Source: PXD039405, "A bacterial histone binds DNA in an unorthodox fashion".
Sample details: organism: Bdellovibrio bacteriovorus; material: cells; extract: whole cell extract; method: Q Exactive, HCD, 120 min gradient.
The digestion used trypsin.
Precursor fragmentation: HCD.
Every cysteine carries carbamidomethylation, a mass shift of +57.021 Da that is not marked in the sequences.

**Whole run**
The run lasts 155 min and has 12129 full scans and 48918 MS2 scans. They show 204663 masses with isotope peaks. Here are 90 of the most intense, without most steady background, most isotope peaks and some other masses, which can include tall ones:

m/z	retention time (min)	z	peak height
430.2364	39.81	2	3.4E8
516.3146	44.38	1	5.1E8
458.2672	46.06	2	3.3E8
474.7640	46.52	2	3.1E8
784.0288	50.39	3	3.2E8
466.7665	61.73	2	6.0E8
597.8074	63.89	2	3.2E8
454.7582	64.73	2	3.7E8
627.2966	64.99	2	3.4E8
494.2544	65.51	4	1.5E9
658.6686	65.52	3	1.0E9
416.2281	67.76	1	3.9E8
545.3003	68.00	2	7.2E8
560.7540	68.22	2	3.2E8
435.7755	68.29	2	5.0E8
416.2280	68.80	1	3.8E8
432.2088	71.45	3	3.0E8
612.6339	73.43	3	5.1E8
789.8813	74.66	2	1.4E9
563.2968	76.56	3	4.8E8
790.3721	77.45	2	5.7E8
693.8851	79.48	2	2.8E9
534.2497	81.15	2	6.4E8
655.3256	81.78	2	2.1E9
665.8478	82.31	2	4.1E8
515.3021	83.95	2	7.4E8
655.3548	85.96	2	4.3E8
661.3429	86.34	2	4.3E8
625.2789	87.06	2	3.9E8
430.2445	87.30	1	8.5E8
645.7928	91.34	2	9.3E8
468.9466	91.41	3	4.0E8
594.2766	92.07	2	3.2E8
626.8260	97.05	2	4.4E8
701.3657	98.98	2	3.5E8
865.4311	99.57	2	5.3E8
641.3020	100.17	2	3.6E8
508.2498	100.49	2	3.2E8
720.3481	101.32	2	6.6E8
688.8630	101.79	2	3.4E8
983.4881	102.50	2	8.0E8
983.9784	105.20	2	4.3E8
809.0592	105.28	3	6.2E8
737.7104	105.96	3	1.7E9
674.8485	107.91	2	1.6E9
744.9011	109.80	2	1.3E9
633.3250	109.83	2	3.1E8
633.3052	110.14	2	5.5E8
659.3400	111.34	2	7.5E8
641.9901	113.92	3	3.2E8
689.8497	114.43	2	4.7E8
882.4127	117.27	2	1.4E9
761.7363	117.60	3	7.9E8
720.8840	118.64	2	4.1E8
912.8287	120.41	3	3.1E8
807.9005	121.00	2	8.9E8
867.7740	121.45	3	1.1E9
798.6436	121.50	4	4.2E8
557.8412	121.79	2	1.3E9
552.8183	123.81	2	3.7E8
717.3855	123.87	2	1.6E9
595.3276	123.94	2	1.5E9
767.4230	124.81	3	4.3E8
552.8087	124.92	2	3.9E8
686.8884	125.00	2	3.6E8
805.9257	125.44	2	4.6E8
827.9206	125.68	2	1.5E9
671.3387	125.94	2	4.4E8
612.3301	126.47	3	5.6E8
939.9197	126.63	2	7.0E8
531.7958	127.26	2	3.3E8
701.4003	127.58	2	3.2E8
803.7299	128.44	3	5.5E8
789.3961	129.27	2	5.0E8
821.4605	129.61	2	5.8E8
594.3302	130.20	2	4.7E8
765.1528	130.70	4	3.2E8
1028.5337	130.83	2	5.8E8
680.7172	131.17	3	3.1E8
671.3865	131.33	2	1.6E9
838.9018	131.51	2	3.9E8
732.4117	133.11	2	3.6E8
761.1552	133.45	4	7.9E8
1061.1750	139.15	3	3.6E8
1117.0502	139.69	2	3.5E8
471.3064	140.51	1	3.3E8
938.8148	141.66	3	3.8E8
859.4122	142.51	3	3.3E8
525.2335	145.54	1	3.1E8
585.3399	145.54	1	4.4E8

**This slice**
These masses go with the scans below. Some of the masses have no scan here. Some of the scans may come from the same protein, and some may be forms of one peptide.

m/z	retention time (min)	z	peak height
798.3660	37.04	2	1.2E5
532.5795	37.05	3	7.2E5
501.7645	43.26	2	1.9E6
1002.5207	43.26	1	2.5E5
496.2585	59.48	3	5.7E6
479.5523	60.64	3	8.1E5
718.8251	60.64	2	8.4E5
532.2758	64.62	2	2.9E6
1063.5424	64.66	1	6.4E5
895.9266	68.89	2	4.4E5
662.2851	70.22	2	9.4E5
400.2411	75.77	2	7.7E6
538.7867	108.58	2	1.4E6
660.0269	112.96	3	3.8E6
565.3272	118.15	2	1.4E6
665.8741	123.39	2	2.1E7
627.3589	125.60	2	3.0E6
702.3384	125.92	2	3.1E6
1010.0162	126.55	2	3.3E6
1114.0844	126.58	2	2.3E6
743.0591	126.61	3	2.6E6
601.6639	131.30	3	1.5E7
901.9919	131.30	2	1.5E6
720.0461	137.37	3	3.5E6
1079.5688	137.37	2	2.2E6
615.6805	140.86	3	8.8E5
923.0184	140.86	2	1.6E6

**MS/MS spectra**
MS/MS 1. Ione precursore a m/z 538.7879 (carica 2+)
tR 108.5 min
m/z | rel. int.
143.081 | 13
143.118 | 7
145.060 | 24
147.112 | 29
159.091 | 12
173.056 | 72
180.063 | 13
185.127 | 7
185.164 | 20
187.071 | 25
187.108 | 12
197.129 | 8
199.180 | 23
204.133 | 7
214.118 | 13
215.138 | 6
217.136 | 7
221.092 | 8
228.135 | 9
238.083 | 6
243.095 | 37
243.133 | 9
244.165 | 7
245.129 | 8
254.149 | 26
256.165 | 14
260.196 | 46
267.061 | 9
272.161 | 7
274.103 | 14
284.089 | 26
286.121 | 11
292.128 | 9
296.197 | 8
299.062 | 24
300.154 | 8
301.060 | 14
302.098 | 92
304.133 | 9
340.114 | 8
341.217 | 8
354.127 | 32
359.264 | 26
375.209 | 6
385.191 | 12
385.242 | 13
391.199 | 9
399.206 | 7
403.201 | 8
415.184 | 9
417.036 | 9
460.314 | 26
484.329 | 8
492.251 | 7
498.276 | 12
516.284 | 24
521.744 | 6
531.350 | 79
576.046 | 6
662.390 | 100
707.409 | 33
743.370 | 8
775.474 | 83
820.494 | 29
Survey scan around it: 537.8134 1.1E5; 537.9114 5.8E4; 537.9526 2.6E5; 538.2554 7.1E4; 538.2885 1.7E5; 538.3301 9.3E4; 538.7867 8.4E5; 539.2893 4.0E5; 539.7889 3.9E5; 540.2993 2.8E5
Peptide candidates:
1. DGELMATVLK (confidence 99%)
Protein: Putative lipoprotein (Bd0020, Q6MRQ4)
Assignments: 662.390 is y(6) | 302.098 is b(3) | 775.474 is y(7) | 531.350 is y(5) | 173.056 is b(2) | 260.196 is y(2) | 147.112 is y(1) | 359.264 is y(3) | 284.089 is b(3)-H2O | 254.149 is int. ATV-H2O | 460.314 is y(4) | 187.071 is int. GE | 145.060 is a(2) | 274.103 is a(3) | 385.242 is int. ATVL | 286.121 is int. MAT-H2O | 415.184 is b(4) | 304.133 is int. MAT | 243.133 is int. EL | 300.154 is int. GEL | 245.129 is int. LM | 403.201 is int. MATV | 217.136 is int. LM-CO | 272.161 is int. ATV | 215.138 is int. EL-CO

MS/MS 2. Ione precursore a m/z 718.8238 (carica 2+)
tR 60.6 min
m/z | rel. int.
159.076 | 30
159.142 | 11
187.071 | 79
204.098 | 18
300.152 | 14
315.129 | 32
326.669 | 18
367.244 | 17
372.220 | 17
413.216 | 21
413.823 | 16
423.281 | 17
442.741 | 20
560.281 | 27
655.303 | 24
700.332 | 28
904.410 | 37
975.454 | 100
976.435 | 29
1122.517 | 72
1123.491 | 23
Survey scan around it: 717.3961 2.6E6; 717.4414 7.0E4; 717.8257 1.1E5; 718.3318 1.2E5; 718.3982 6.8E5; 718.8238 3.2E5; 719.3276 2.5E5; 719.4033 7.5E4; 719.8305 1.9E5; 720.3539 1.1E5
Peptide candidates:
1. DAQFANTEFHEK (confidence 99%)
Protein: MCP chemotaxis protein (MCP, Q6MKA3)
Assignments: 975.454 is y(8) | 187.071 is b(2) | 1122.517 is y(9) | 904.410 is y(7) | 315.129 is b(3) | 159.076 is a(2) | 560.281 is y(4) | 413.216 is y(3)

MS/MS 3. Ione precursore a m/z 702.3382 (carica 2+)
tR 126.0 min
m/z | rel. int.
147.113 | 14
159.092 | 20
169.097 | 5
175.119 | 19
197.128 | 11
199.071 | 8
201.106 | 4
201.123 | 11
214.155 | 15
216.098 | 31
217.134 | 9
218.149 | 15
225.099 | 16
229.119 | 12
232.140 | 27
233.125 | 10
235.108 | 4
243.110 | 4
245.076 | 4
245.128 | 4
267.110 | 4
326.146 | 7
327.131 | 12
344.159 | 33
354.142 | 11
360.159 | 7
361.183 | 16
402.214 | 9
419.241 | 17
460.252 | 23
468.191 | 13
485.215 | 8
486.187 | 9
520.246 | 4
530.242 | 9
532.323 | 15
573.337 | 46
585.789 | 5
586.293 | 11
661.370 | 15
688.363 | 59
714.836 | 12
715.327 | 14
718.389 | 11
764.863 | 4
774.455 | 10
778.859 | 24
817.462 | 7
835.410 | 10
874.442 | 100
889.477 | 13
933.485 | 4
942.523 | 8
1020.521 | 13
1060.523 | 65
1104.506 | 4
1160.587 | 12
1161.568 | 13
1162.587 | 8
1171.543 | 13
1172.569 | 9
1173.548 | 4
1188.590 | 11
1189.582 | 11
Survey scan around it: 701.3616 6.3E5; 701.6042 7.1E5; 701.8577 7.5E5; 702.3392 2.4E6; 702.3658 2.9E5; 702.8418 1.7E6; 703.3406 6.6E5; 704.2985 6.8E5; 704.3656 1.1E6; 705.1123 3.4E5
Peptide candidates:
1. TNQWWDIVEGR (confidence 99%)
Protein: Replication restart protein PriA (priA, Q6MGZ0)
Assignments: 874.442 is y(7) | 1060.523 is y(8) | 688.363 is y(6) | 573.337 is y(5) | 344.159 is b(3) | 216.098 is b(2) | 232.140 is y(2) | 460.252 is y(4) | 159.092 is immonium W | 175.119 is y(1) | 361.183 is y(3) | 327.131 is b(3)-NH3 | 229.119 is int. DI | 201.123 is int. DI-CO | 1188.590 is y(9) | 530.242 is b(4) | 199.071 is b(2)-NH3 | 326.146 is b(3)-H2O | 585.789 is y(9)-H2O^2 | 243.110 is int. NQ
Probably mixed in: SHEVHEALTSHAEQILMDLELPFR, 4+, precursor 701.35. Ions: 225.099 is b(2) | 354.142 is b(3) | 419.241 is y(3) | 532.323 is y(4) | 661.370 is y(5) | 774.455 is y(6) | 889.477 is y(7) | 1020.521 is y(8)

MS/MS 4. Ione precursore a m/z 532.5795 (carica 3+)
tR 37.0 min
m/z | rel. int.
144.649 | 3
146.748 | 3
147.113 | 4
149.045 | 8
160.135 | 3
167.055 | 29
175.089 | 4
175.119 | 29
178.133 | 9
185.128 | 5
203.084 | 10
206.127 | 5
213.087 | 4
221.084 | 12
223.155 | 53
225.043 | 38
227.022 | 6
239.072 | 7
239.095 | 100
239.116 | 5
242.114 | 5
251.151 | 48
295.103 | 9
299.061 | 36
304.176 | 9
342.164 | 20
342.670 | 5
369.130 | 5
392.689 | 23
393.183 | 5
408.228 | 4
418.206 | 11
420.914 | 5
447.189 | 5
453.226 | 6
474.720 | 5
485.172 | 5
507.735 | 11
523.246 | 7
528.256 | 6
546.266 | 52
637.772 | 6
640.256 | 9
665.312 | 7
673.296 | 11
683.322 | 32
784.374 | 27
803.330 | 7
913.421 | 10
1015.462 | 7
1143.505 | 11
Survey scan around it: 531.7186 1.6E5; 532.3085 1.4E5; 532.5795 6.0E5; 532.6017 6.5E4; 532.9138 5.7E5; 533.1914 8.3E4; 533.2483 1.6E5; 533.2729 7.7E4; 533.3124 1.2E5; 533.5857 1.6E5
Peptide candidates:
1. HLAMETETHQQDR (confidence 99%)
Protein: MCP chemotaxis protein (MCP, Q6MKA3)
Assignments: 223.155 is a(2) | 546.266 is y(4) | 251.151 is b(2) | 683.322 is b(6) | 175.119 is y(1) | 784.374 is y(6) | 392.689 is y(6)^2 | 342.164 is b(6)^2 | 673.296 is y(11)^2 | 418.206 is y(3) | 507.735 is y(8)^2 | 1143.505 is y(9) | 913.421 is b(8) | 203.084 is int. AM | 304.176 is b(3)-H2O | 665.312 is b(6)-H2O | 637.772 is y(10)^2 | 453.226 is b(4) | 528.256 is y(4)-H2O | 239.116 is int. TH | 185.128 is int. LA | 175.089 is int. AM-CO

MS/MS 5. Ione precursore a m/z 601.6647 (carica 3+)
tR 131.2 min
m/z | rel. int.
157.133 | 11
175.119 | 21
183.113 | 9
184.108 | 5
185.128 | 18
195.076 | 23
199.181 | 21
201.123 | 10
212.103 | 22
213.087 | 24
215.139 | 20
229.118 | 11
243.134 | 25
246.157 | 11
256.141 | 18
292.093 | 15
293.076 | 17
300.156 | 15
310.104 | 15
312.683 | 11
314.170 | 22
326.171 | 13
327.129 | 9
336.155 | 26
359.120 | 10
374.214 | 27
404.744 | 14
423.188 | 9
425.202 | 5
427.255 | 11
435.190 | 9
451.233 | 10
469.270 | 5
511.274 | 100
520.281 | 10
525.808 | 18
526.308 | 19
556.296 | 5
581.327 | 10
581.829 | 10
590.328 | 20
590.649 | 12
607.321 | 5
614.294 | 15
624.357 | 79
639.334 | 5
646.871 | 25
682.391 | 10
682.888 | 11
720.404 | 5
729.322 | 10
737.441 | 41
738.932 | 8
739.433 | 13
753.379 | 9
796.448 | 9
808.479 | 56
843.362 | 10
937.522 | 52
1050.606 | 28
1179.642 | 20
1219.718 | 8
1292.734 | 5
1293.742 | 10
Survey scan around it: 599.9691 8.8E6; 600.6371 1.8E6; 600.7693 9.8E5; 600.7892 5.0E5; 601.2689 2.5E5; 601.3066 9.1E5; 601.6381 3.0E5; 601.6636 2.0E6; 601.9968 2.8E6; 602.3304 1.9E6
Peptide candidates:
1. NPDLALELEALLHQAR (confidence 99%)
Protein: Putative lipoprotein (Bd0020, Q6MRQ4)
Assignments: 511.274 is y(4) | 624.357 is y(5) | 808.479 is y(7) | 937.522 is y(8) | 737.441 is y(6) | 1050.606 is y(9) | 374.214 is y(3) | 646.871 is y(11)^2 | 243.134 is int. LE | 213.087 is int. PD | 195.076 is b(2)-NH3 | 212.103 is b(2) | 314.170 is int. ALE | 175.119 is y(1) | 215.139 is int. LE-CO | 590.328 is y(10)^2 | 526.308 is y(9)^2 iso1 | 525.808 is y(9)^2 | 256.141 is y(4)^2 | 185.128 is int. LA | 310.104 is b(3)-NH3 | 300.156 is int. DLA | 404.744 is y(7)^2 | 739.433 is y(13)^2 iso1 | 326.171 is int. PDL | 427.255 is int. LALE | 312.683 is y(5)^2 | 157.133 is int. LA-CO | 229.118 is int. DL | 682.888 is y(12)^2 iso1 | 246.157 is y(2) | 581.829 is y(10)-H2O^2 iso1 | 581.327 is y(10)-H2O^2 | 201.123 is int. DL-CO | 682.391 is y(12)^2 | 753.379 is b(7) | 327.129 is b(3) | 423.188 is b(4)-NH3 | 796.448 is y(14)^2 | 738.932 is y(13)^2 | 469.270 is y(8)^2 | 639.334 is int. PDLALE | 184.108 is a(2)

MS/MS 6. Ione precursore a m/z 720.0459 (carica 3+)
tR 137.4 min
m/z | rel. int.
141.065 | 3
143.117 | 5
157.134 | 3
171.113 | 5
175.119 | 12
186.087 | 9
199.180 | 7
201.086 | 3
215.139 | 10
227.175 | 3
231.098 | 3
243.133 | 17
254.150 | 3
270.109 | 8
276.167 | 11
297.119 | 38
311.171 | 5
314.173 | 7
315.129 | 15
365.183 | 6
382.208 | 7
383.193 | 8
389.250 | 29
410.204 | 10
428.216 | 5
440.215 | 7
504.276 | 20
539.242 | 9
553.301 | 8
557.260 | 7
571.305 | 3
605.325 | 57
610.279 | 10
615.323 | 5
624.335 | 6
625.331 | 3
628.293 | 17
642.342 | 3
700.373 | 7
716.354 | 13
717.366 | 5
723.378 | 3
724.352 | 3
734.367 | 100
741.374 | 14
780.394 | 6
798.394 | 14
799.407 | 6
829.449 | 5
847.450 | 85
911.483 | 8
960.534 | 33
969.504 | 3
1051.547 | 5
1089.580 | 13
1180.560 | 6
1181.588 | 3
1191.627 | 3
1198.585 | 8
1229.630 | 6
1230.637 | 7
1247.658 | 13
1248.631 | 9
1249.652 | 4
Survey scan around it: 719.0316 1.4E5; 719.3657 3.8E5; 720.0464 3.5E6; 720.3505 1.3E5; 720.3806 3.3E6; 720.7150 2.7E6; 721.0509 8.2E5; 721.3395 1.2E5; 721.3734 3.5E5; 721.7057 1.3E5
Peptide candidates:
1. EGQLEAIGLGTELLETDLTR (confidence 99%)
Protein: Replication restart protein PriA (priA, Q6MGZ0)
Assignments: 734.367 is y(6) | 847.450 is y(7) | 605.325 is y(5) | 297.119 is b(3)-H2O | 960.534 is y(8) | 389.250 is y(3) | 504.276 is y(4) | 243.133 is int. LE | 628.293 is b(6) | 315.129 is b(3) | 741.374 is b(7) | 798.394 is b(8) | 716.354 is y(6)-H2O | 1247.658 is y(11) | 1089.580 is y(9) | 175.119 is y(1) | 276.167 is y(2) | 610.279 is b(6)-H2O | 410.204 is b(4)-H2O | 215.139 is int. LT | 186.087 is int. GQ | 539.242 is b(5)-H2O | 1198.585 is b(12) | 911.483 is b(9) | 1230.637 is y(11)-NH3 | 557.260 is b(5) | 314.173 is int. LEA | 199.180 is int. LL-CO | 700.373 is y(13)-H2O^2 | 624.335 is y(11)^2 | 1229.630 is y(11)-H2O | 780.394 is b(8)-H2O | 428.216 is b(4) | 171.113 is int. IG | 615.323 is y(11)-H2O^2 | 829.449 is y(7)-H2O | 143.117 is int. IG-CO | 1051.547 is b(11)-H2O | 201.086 is int. EA | 227.175 is int. LL | 724.352 is b(7)-NH3 | 231.098 is int. TE

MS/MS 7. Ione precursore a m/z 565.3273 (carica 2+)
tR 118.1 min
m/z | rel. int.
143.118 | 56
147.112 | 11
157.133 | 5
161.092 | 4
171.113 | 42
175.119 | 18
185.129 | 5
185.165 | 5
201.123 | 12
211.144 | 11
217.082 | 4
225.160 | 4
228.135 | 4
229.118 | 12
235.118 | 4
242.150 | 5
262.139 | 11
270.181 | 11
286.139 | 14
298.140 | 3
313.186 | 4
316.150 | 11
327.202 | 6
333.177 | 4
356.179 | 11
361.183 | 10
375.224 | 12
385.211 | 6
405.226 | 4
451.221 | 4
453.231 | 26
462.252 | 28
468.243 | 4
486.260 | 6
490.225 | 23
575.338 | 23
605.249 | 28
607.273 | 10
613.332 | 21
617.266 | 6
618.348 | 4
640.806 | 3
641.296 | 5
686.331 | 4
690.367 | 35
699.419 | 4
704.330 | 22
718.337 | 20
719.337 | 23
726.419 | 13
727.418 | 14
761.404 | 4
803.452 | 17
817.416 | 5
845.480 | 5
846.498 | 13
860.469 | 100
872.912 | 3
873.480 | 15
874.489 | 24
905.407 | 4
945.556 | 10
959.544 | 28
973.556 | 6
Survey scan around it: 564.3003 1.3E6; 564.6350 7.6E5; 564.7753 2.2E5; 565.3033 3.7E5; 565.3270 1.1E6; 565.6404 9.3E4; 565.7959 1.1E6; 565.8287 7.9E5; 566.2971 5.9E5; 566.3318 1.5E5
Peptide candidates:
1. GLVGIDISLDK (confidence 99%)
Protein: MCP chemotaxis protein (MCP, Q6MKA3)
Assignments: 860.469 is y(8) | 143.118 is a(2) | 171.113 is b(2) | 690.367 is y(6) | 462.252 is y(4) | 959.544 is y(9) | 575.338 is y(5) | 803.452 is y(7) | 286.139 is int. GID | 229.118 is int. ID | 375.224 is y(3) | 201.123 is int. IS | 270.181 is b(3) | 262.139 is y(2) | 316.150 is int. DIS | 147.112 is y(1) | 327.202 is b(4) | 298.140 is int. DIS-H2O

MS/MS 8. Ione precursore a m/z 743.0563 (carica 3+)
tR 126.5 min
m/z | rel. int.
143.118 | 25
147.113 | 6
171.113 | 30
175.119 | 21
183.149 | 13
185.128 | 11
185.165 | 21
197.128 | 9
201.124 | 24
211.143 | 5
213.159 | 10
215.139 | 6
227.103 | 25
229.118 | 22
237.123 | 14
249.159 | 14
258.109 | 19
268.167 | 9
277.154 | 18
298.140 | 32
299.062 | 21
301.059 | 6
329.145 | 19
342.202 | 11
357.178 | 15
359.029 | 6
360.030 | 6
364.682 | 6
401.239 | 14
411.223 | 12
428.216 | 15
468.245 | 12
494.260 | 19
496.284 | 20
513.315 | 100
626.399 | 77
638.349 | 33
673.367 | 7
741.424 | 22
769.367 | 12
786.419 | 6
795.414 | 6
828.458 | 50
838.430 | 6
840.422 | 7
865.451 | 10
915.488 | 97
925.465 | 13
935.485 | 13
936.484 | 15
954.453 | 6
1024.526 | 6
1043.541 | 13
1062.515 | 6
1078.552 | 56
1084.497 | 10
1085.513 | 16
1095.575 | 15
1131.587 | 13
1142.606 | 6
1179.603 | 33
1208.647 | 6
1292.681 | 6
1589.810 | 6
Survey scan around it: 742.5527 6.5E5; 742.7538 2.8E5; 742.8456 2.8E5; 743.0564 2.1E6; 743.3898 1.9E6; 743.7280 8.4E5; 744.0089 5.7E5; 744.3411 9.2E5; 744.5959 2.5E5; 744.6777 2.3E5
Peptide candidates:
1. VAADAPLPEALTYSSDLPLQR (confidence 99%)
Protein: Replication restart protein PriA (priA, Q6MGZ0)
Assignments: 513.315 is y(4) | 915.488 is y(8) | 626.399 is y(5) | 1078.552 is y(9) | 828.458 is y(7) | 638.349 is b(7) | 1179.603 is y(10) | 298.140 is int. PEA | 171.113 is b(2) | 227.103 is int. PE | 143.118 is a(2) | 201.124 is int. DL-CO | 741.424 is y(6) | 229.118 is int. DL | 175.119 is y(1) | 496.284 is y(4)-NH3 | 258.109 is int. AAD | 329.145 is int. AADA | 428.216 is b(5) | 357.178 is b(4) | 936.484 is b(10) iso1 | 935.485 is b(10) | 183.149 is int. PL-CO | 411.223 is int. LPEA | 185.128 is int. AL | 197.128 is int. LT-H2O | 673.367 is y(12)-H2O^2 | 795.414 is y(14)^2 | 215.139 is int. LT | 1292.681 is y(11) | 1589.810 is y(14) | 211.143 is int. PL

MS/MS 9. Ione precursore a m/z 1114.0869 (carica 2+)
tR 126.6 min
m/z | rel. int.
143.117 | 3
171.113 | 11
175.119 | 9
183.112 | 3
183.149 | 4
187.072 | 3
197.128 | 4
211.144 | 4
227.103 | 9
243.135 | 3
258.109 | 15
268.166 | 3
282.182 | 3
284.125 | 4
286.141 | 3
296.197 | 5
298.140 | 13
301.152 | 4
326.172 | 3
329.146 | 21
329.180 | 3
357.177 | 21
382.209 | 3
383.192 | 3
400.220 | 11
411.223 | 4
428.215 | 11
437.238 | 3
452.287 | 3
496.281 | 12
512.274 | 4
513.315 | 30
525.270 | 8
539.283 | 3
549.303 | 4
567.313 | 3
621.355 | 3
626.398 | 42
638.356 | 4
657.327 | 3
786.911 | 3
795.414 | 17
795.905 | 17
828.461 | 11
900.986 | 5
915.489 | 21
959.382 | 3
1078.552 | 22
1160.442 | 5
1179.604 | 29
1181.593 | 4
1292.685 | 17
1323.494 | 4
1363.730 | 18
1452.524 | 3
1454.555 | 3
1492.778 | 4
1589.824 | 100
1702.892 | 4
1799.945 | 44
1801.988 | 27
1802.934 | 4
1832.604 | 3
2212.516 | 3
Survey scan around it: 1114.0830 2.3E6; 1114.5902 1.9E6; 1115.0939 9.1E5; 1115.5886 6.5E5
Same neutral mass as scan 8, in a different charge state and at about the same time. Recurring here: scan 8's y(5), y(7), y(8), y(9), y(10), y(11), y(14) and y(14)^2.
Peptide candidates:
1. VAADAPLPEALTYSSDLPLQR (confidence 99%)
Protein: Replication restart protein PriA (priA, Q6MGZ0)
Assignments: 1589.824 is y(14) | 1799.945 is y(16) | 626.398 is y(5) | 513.315 is y(4) | 1179.604 is y(10) | 1078.552 is y(9) | 915.489 is y(8) | 329.146 is int. AADA | 357.177 is b(4) | 1363.730 is y(12) | 795.414 is y(14)^2 | 1292.685 is y(11) | 258.109 is int. AAD | 298.140 is int. PEA | 496.281 is y(4)-NH3 | 428.215 is b(5) | 171.113 is b(2) | 400.220 is a(5) | 828.461 is y(7) | 175.119 is y(1) | 227.103 is int. PE | 525.270 is b(6) | 1492.778 is y(13) | 284.125 is int. DAP | 638.356 is b(7) | 411.223 is int. LPEA | 183.149 is int. PL-CO | 1702.892 is y(15) | 512.274 is int. PEALT | 211.144 is int. PL | 437.238 is int. PLPE | 329.180 is a(4) | 786.911 is y(14)-NH3^2 | 143.117 is a(2) | 187.072 is int. AD | 282.182 is int. APL | 326.172 is int. DLP | 452.287 is int. LPLQ

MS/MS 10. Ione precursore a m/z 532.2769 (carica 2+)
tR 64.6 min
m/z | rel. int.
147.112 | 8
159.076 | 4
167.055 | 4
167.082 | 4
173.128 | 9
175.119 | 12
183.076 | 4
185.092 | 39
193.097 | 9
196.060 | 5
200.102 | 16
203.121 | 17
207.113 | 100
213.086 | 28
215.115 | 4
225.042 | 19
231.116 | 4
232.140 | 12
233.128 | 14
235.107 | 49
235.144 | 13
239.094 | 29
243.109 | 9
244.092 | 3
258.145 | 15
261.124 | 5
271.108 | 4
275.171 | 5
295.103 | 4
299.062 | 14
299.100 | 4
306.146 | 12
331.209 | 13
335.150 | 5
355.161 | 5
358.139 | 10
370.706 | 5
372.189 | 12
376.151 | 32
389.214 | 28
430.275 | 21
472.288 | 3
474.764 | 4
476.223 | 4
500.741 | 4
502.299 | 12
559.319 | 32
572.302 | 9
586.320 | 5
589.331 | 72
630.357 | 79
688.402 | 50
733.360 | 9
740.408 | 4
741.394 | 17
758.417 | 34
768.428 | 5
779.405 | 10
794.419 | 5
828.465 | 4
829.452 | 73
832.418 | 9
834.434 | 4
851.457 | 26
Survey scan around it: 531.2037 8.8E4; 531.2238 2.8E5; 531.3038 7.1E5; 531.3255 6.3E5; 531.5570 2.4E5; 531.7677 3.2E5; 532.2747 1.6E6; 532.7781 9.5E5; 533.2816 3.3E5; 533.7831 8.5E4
Peptide candidates:
1. SFAQAEVVGR (confidence 90%)
Protein: MCP chemotaxis protein (MCP, Q6MKA3)
Assignments: 207.113 is a(2) | 630.357 is y(6) | 829.452 is y(8) | 235.107 is b(2) | 758.417 is y(7) | 559.319 is y(5) | 430.275 is y(4) | 741.394 is y(7)-NH3 | 200.102 is int. AQ | 331.209 is y(3) | 232.140 is y(2) | 306.146 is b(3) | 175.119 is y(1) | 832.418 is b(8) | 370.706 is y(7)-H2O^2 | 740.408 is y(7)-H2O | 215.115 is y(2)-NH3
Probably mixed in: DPYVSINQK, 2+, precursor 532.27. Ions: 147.112 is y(1) | 213.086 is b(2) | 275.171 is y(2) | 376.151 is b(3) | 389.214 is y(3) | 502.299 is y(4) | 589.331 is y(5) | 688.402 is y(6) | 851.457 is y(7)

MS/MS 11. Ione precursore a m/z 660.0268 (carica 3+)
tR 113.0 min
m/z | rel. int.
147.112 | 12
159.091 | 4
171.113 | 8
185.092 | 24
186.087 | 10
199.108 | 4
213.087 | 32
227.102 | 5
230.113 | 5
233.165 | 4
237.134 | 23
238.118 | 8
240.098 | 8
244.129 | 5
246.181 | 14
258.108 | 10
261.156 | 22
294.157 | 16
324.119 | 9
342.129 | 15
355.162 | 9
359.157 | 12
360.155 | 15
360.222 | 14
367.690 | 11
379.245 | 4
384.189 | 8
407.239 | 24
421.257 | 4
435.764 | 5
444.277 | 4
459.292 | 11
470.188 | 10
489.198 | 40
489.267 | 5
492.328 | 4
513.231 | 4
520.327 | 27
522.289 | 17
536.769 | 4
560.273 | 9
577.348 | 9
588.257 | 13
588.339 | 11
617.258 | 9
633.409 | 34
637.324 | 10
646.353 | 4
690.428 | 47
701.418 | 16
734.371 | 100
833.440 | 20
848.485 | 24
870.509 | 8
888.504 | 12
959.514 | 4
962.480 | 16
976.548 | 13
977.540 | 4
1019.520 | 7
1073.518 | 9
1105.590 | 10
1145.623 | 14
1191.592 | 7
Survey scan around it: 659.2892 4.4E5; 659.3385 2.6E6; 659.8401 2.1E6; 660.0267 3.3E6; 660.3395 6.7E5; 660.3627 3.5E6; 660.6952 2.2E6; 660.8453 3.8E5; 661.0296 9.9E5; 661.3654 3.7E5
Peptide candidates:
1. VHGLILGPTQEVPDFEVK (confidence 99%)
Protein: Replication restart protein PriA (priA, Q6MGZ0)
Assignments: 734.371 is y(6) | 690.428 is b(7) | 489.198 is int. PDFE | 633.409 is b(6) | 520.327 is b(5) | 407.239 is b(4) | 237.134 is b(2) | 833.440 is y(7) | 522.289 is y(4) | 962.480 is y(8) | 294.157 is b(3) | 360.155 is int. PDF | 246.181 is y(2) | 1145.623 is b(11) | 147.112 is y(1) | 359.157 is int. TQE | 367.690 is y(6)^2 | 258.108 is int. QE | 637.324 is y(5) | 1073.518 is y(9)-NH3 | 171.113 is int. GL | 870.509 is b(9)-H2O | 384.189 is int. GPTQ | 240.098 is int. QE-H2O | 1191.592 is y(10) | 230.113 is int. TQ | 435.764 is b(9)-H2O^2 | 536.769 is y(9)-H2O^2 | 199.108 is int. PT | 421.257 is int. HGLI | 379.245 is a(4) | 492.328 is a(5)
Probably mixed in: DPEQFIEVVNK, 2+, precursor 659.34. Ions: 213.087 is b(2) | 261.156 is y(2) | 342.129 is b(3) | 360.222 is y(3) | 459.292 is y(4) | 470.188 is b(4) | 617.258 is b(5) | 701.418 is y(6) | 848.485 is y(7) | 976.548 is y(8) | 1105.590 is y(9)

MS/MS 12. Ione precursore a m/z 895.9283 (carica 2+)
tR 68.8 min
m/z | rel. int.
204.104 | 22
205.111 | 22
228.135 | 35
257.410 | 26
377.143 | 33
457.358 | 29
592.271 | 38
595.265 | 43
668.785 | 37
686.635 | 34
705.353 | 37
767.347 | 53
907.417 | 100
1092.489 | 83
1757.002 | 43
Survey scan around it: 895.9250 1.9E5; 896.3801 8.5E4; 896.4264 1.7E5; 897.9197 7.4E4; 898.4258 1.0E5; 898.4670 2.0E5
Peptide candidates:
1. LNTGNAQNAAMLSGDSAR (confidence 90%)
Protein: MCP chemotaxis protein (MCP, Q6MKA3)
Assignments: 907.417 is y(9) | 592.271 is y(6) | 705.353 is y(7) | 228.135 is b(2)

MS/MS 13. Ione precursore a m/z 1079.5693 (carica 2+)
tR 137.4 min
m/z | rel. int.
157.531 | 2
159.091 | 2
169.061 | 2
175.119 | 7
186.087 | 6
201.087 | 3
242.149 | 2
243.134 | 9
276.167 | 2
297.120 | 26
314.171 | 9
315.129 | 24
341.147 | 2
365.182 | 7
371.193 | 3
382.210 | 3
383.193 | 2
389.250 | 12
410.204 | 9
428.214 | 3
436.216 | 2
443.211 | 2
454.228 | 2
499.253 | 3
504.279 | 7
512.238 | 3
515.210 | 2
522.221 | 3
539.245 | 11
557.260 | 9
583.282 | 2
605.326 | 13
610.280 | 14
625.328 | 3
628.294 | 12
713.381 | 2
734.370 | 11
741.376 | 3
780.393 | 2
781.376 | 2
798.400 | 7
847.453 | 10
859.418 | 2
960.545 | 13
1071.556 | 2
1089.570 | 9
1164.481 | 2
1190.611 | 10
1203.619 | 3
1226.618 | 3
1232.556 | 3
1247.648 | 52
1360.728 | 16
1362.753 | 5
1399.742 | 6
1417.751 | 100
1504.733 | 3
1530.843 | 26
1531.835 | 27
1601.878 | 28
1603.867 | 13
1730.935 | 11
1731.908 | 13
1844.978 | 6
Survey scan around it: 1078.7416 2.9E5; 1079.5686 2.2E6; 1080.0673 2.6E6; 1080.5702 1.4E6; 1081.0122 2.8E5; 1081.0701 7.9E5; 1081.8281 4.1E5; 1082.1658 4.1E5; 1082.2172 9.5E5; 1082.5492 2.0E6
The same neutral mass as scan 6, in a different charge state and at about the same time. Recurring here: that scan's y(3), y(4), y(5), y(6), y(7), y(8), y(9) and y(11).
Peptide candidates:
1. EGQLEAIGLGTELLETDLTR (confidence 99%)
Protein: Replication restart protein PriA (priA, Q6MGZ0)
Assignments: 1417.751 is y(13) | 1247.648 is y(11) | 1601.878 is y(15) | 1531.835 is y(14) iso1 | 1530.843 is y(14) | 297.120 is b(3)-H2O | 315.129 is b(3) | 1360.728 is y(12) | 610.280 is b(6)-H2O | 960.545 is y(8) | 605.326 is y(5) | 389.250 is y(3) | 628.294 is b(6) | 539.245 is b(5)-H2O | 1730.935 is y(16) | 734.370 is y(6) | 1190.611 is y(10) | 847.453 is y(7) | 314.171 is int. LEA | 243.134 is int. LE | 410.204 is b(4)-H2O | 1089.570 is y(9) | 557.260 is b(5) | 175.119 is y(1) | 504.279 is y(4) | 798.400 is b(8) | 1399.742 is y(13)-H2O | 186.087 is int. GQ | 428.214 is b(4) | 741.376 is b(7) | 201.087 is int. EA | 371.193 is int. QLE | 713.381 is a(7) | 780.393 is b(8)-H2O | 781.376 is b(8)-NH3 | 276.167 is y(2) | 1071.556 is y(9)-H2O | 242.149 is int. QL | 169.061 is b(2)-H2O

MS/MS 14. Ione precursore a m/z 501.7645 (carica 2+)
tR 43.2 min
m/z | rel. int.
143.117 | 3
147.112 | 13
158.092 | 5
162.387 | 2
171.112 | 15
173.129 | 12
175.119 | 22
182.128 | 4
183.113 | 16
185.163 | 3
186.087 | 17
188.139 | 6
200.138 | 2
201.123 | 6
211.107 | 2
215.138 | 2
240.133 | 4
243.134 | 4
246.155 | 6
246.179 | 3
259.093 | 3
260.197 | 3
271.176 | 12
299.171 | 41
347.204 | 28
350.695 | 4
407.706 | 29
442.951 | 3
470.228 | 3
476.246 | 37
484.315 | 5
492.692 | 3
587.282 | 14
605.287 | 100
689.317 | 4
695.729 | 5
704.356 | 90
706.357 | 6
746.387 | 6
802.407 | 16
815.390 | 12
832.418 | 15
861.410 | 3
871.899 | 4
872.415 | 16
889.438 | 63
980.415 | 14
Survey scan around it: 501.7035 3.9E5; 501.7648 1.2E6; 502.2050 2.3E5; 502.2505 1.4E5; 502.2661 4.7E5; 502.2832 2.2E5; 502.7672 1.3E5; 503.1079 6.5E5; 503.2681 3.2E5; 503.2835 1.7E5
Peptide candidates:
1. LGQVEETAR (confidence 99%)
Protein: Replication restart protein PriA (priA, Q6MGZ0)
Assignments: 605.287 is y(5) | 704.356 is y(6) | 889.438 is y(8) | 299.171 is b(3) | 476.246 is y(4) | 407.706 is y(7)-H2O^2 | 347.204 is y(3) | 175.119 is y(1) | 186.087 is int. GQ | 872.415 is y(8)-NH3 | 832.418 is y(7) | 171.112 is b(2) | 587.282 is y(5)-H2O | 271.176 is a(3) | 815.390 is y(7)-NH3 | 246.155 is y(2) | 158.092 is y(1)-NH3 | 259.093 is int. EE | 143.117 is a(2)

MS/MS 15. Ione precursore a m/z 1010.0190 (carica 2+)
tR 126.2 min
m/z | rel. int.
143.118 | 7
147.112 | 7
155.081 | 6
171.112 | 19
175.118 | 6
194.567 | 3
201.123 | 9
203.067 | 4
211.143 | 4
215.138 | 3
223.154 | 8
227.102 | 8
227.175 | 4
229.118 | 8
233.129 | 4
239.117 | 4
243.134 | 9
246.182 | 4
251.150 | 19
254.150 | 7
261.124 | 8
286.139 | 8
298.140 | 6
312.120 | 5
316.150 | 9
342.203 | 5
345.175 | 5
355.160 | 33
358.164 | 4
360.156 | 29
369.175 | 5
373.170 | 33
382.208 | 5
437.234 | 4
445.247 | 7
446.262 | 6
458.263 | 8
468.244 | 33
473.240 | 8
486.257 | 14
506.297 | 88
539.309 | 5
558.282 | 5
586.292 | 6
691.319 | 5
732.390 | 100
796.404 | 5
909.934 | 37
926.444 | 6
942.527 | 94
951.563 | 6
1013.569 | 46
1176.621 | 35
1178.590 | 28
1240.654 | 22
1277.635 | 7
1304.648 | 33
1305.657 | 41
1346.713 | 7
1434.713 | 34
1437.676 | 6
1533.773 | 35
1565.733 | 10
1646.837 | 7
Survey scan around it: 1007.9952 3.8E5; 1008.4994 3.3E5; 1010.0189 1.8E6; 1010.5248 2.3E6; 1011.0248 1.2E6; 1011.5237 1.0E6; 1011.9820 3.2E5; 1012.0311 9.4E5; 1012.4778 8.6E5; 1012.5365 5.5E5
Peptide candidates:
1. AVDSIVEEYAPLPEPYVK (confidence 99%)
Protein: Replication restart protein PriA (priA, Q6MGZ0)
Assignments: 732.390 is y(6) | 942.527 is y(8) | 506.297 is y(4) | 1013.569 is y(9) | 1305.657 is y(11) | 1533.773 is y(13) | 1176.621 is y(10) | 1434.713 is y(12) | 373.170 is b(4) | 468.244 is b(5)-H2O | 355.160 is b(4)-H2O | 171.112 is b(2) | 486.257 is b(5) | 201.123 is int. SI | 316.150 is int. DSI | 227.102 is int. PE | 261.124 is int. PY | 286.139 is b(3) | 229.118 is int. VE | 143.118 is a(2) | 1646.837 is y(14) | 147.112 is y(1) | 298.140 is int. DSI-H2O | 342.203 is int. IVE | 345.175 is a(4) | 203.067 is int. DS | 246.182 is y(2) | 211.143 is int. PL | 233.129 is int. PY-CO

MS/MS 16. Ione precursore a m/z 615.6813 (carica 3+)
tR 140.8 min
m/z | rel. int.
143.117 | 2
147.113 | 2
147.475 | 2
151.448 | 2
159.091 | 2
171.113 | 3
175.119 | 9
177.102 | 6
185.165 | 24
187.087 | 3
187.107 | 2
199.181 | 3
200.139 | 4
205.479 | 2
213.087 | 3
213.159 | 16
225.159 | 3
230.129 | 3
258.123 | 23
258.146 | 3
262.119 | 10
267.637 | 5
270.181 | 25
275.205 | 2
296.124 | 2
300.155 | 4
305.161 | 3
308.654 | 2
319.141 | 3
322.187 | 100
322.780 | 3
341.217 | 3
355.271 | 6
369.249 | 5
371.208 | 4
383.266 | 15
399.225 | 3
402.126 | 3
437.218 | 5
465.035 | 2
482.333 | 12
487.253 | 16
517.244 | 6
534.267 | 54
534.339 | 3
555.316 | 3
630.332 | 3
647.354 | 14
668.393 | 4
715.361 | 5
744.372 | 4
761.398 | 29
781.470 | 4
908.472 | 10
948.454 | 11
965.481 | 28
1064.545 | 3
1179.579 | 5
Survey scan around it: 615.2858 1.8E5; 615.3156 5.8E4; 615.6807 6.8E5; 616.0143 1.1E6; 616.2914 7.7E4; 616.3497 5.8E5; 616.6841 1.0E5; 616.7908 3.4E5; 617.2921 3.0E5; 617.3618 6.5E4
Peptide candidates:
1. LVGLVLADVGFNLPDFR (confidence 99%)
Protein: Replication restart protein PriA (priA, Q6MGZ0)
Assignments: 322.187 is y(2) | 534.267 is y(4) | 761.398 is y(6) | 965.481 is y(8) | 270.181 is b(3) | 185.165 is a(2) | 213.159 is b(2) | 383.266 is b(4) | 647.354 is y(5) | 482.333 is b(5) | 948.454 is y(8)-NH3 | 262.119 is int. FN | 175.119 is y(1) | 355.271 is a(4) | 517.244 is y(4)-NH3 | 369.249 is int. VGLV | 267.637 is y(4)^2 | 1179.579 is y(10) | 437.218 is y(3) | 300.155 is int. LAD | 744.372 is y(6)-NH3 | 171.113 is int. GL | 1064.545 is y(9) | 399.225 is int. VLAD | 319.141 is int. GFN | 305.161 is y(2)-NH3 | 213.087 is int. PD | 143.117 is int. GL-CO

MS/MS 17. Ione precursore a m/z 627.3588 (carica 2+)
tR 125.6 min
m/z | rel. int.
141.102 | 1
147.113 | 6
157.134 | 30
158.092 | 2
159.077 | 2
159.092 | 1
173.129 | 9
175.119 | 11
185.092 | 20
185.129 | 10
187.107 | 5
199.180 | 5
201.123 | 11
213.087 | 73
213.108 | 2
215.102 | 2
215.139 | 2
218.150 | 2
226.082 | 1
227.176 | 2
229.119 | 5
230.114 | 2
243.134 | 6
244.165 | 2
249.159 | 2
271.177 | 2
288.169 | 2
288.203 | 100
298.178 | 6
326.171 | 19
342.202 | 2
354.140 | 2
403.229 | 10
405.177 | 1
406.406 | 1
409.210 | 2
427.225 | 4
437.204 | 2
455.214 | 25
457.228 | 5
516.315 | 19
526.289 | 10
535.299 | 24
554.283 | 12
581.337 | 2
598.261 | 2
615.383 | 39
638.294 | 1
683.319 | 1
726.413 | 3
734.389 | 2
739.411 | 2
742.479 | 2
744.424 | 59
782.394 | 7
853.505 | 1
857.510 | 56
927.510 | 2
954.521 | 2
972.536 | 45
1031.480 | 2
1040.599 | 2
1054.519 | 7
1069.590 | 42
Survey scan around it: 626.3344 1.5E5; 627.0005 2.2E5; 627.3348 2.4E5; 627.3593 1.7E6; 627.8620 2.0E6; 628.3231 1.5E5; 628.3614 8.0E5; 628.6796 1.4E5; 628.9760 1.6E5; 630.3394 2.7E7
Peptide candidates:
1. ALPDIEVIDLR (confidence 99%)
Protein: Replication restart protein PriA (priA, Q6MGZ0)
Assignments: 288.203 is y(2) | 213.087 is int. PD | 744.424 is y(6) | 857.510 is y(7) | 972.536 is y(8) | 1069.590 is y(9) | 615.383 is y(5) | 157.134 is a(2) | 455.214 is int. PDIE | 535.299 is y(9)^2 | 185.092 is int. PD-CO | 516.315 is y(4) | 326.171 is int. LPD | 554.283 is int. PDIEV | 201.123 is int. DI-CO | 175.119 is y(1) | 403.229 is y(3) | 185.129 is b(2) | 526.289 is y(9)-H2O^2 | 243.134 is int. IE | 229.119 is int. DI | 457.228 is int. DIEV | 726.413 is y(6)-H2O | 158.092 is y(1)-NH3 | 271.177 is y(2)-NH3 | 954.521 is y(8)-H2O | 215.139 is int. IE-CO | 342.202 is int. IEV

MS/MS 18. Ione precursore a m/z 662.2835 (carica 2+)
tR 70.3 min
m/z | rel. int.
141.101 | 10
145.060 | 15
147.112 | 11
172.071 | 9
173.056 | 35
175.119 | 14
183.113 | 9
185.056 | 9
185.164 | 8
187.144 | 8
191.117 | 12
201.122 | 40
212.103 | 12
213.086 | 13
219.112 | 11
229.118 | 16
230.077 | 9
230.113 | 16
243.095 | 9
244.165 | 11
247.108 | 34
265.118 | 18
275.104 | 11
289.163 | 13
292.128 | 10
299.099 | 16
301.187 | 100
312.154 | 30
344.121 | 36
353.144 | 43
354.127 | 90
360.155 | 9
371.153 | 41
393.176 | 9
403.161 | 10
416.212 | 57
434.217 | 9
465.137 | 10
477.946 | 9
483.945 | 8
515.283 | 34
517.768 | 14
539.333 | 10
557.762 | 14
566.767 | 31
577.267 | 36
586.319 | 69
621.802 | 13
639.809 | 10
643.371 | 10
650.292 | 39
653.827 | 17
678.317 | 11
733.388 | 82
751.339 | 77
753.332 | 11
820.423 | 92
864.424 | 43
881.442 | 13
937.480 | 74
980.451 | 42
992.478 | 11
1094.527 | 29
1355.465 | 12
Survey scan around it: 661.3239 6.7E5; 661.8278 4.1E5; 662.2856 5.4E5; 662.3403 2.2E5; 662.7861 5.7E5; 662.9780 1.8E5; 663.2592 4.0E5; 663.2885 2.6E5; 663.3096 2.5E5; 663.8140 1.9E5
Peptide candidates:
1. DGGNCSFAVDGPK (confidence 99%)
Protein: Putative lipoprotein (Bd0020, Q6MRQ4)
Assignments: 301.187 is y(3) | 820.423 is y(8) | 733.388 is y(7) | 586.319 is y(6) | 416.212 is y(4) | 980.451 is y(9) | 344.121 is b(4) | 173.056 is b(2) | 515.283 is y(5) | 145.060 is a(2) | 147.112 is y(1) | 244.165 is y(2) | 230.077 is b(3)
Probably mixed in: EVTQLTSEMQR, 2+, precursor 661.32. Ions: 175.119 is y(1) | 229.118 is b(2) | 434.217 is y(3) | 650.292 is y(5) | 751.339 is y(6) | 864.424 is y(7) | 992.478 is y(8)

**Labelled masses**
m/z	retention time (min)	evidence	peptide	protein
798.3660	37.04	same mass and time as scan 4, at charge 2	HLAMETETHQQDR	MCP
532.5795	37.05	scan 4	HLAMETETHQQDR	MCP
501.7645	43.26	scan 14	LGQVEETAR	priA
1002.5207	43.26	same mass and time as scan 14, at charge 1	LGQVEETAR	priA
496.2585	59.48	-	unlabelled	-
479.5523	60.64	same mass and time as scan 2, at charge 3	DAQFANTEFHEK	MCP
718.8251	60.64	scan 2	DAQFANTEFHEK	MCP
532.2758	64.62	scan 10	SFAQAEVVGR	MCP
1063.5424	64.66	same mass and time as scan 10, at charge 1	SFAQAEVVGR	MCP
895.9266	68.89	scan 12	LNTGNAQNAAMLSGDSAR	MCP
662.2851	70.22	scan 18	DGGNCSFAVDGPK	Putative lipoprotein (Q6MRQ4)
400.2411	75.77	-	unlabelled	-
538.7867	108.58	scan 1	DGELMATVLK	Putative lipoprotein (Q6MRQ4)
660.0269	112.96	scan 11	VHGLILGPTQEVPDFEVK	priA
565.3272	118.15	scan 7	GLVGIDISLDK	MCP
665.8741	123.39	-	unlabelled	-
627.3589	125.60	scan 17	ALPDIEVIDLR	priA
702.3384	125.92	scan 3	TNQWWDIVEGR	priA
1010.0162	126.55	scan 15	AVDSIVEEYAPLPEPYVK	priA
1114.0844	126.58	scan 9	VAADAPLPEALTYSSDLPLQR	priA
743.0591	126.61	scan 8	VAADAPLPEALTYSSDLPLQR	priA
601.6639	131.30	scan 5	NPDLALELEALLHQAR	Putative lipoprotein (Q6MRQ4)
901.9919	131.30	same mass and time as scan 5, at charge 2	NPDLALELEALLHQAR	Putative lipoprotein (Q6MRQ4)
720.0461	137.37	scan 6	EGQLEAIGLGTELLETDLTR	priA
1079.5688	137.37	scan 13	EGQLEAIGLGTELLETDLTR	priA
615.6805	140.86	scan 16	LVGLVLADVGFNLPDFR	priA
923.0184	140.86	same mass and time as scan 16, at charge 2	LVGLVLADVGFNLPDFR	priA

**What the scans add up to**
- Scans 1, 5 and 18: 3 peptides of Putative lipoprotein (Bd0020, Q6MRQ4). These scans cover residues 74-83, 111-123 and 192-207 of its 221 residues.
- Scans 2, 4, 7, 10 and 12: 5 peptides of MCP chemotaxis protein (MCP, Q6MKA3). These scans cover residues 68-90, 123-134, 207-217 and 401-418 of its 601 residues.
- Scans 3, 6, 8, 9, 11, 13, 14, 15, 16 and 17: 8 peptides of Replication restart protein PriA (priA, Q6MGZ0). These scans cover residues 9-29, 44-79, 215-225, 314-324, 424-443, 496-512 and 593-601 of its 681 residues.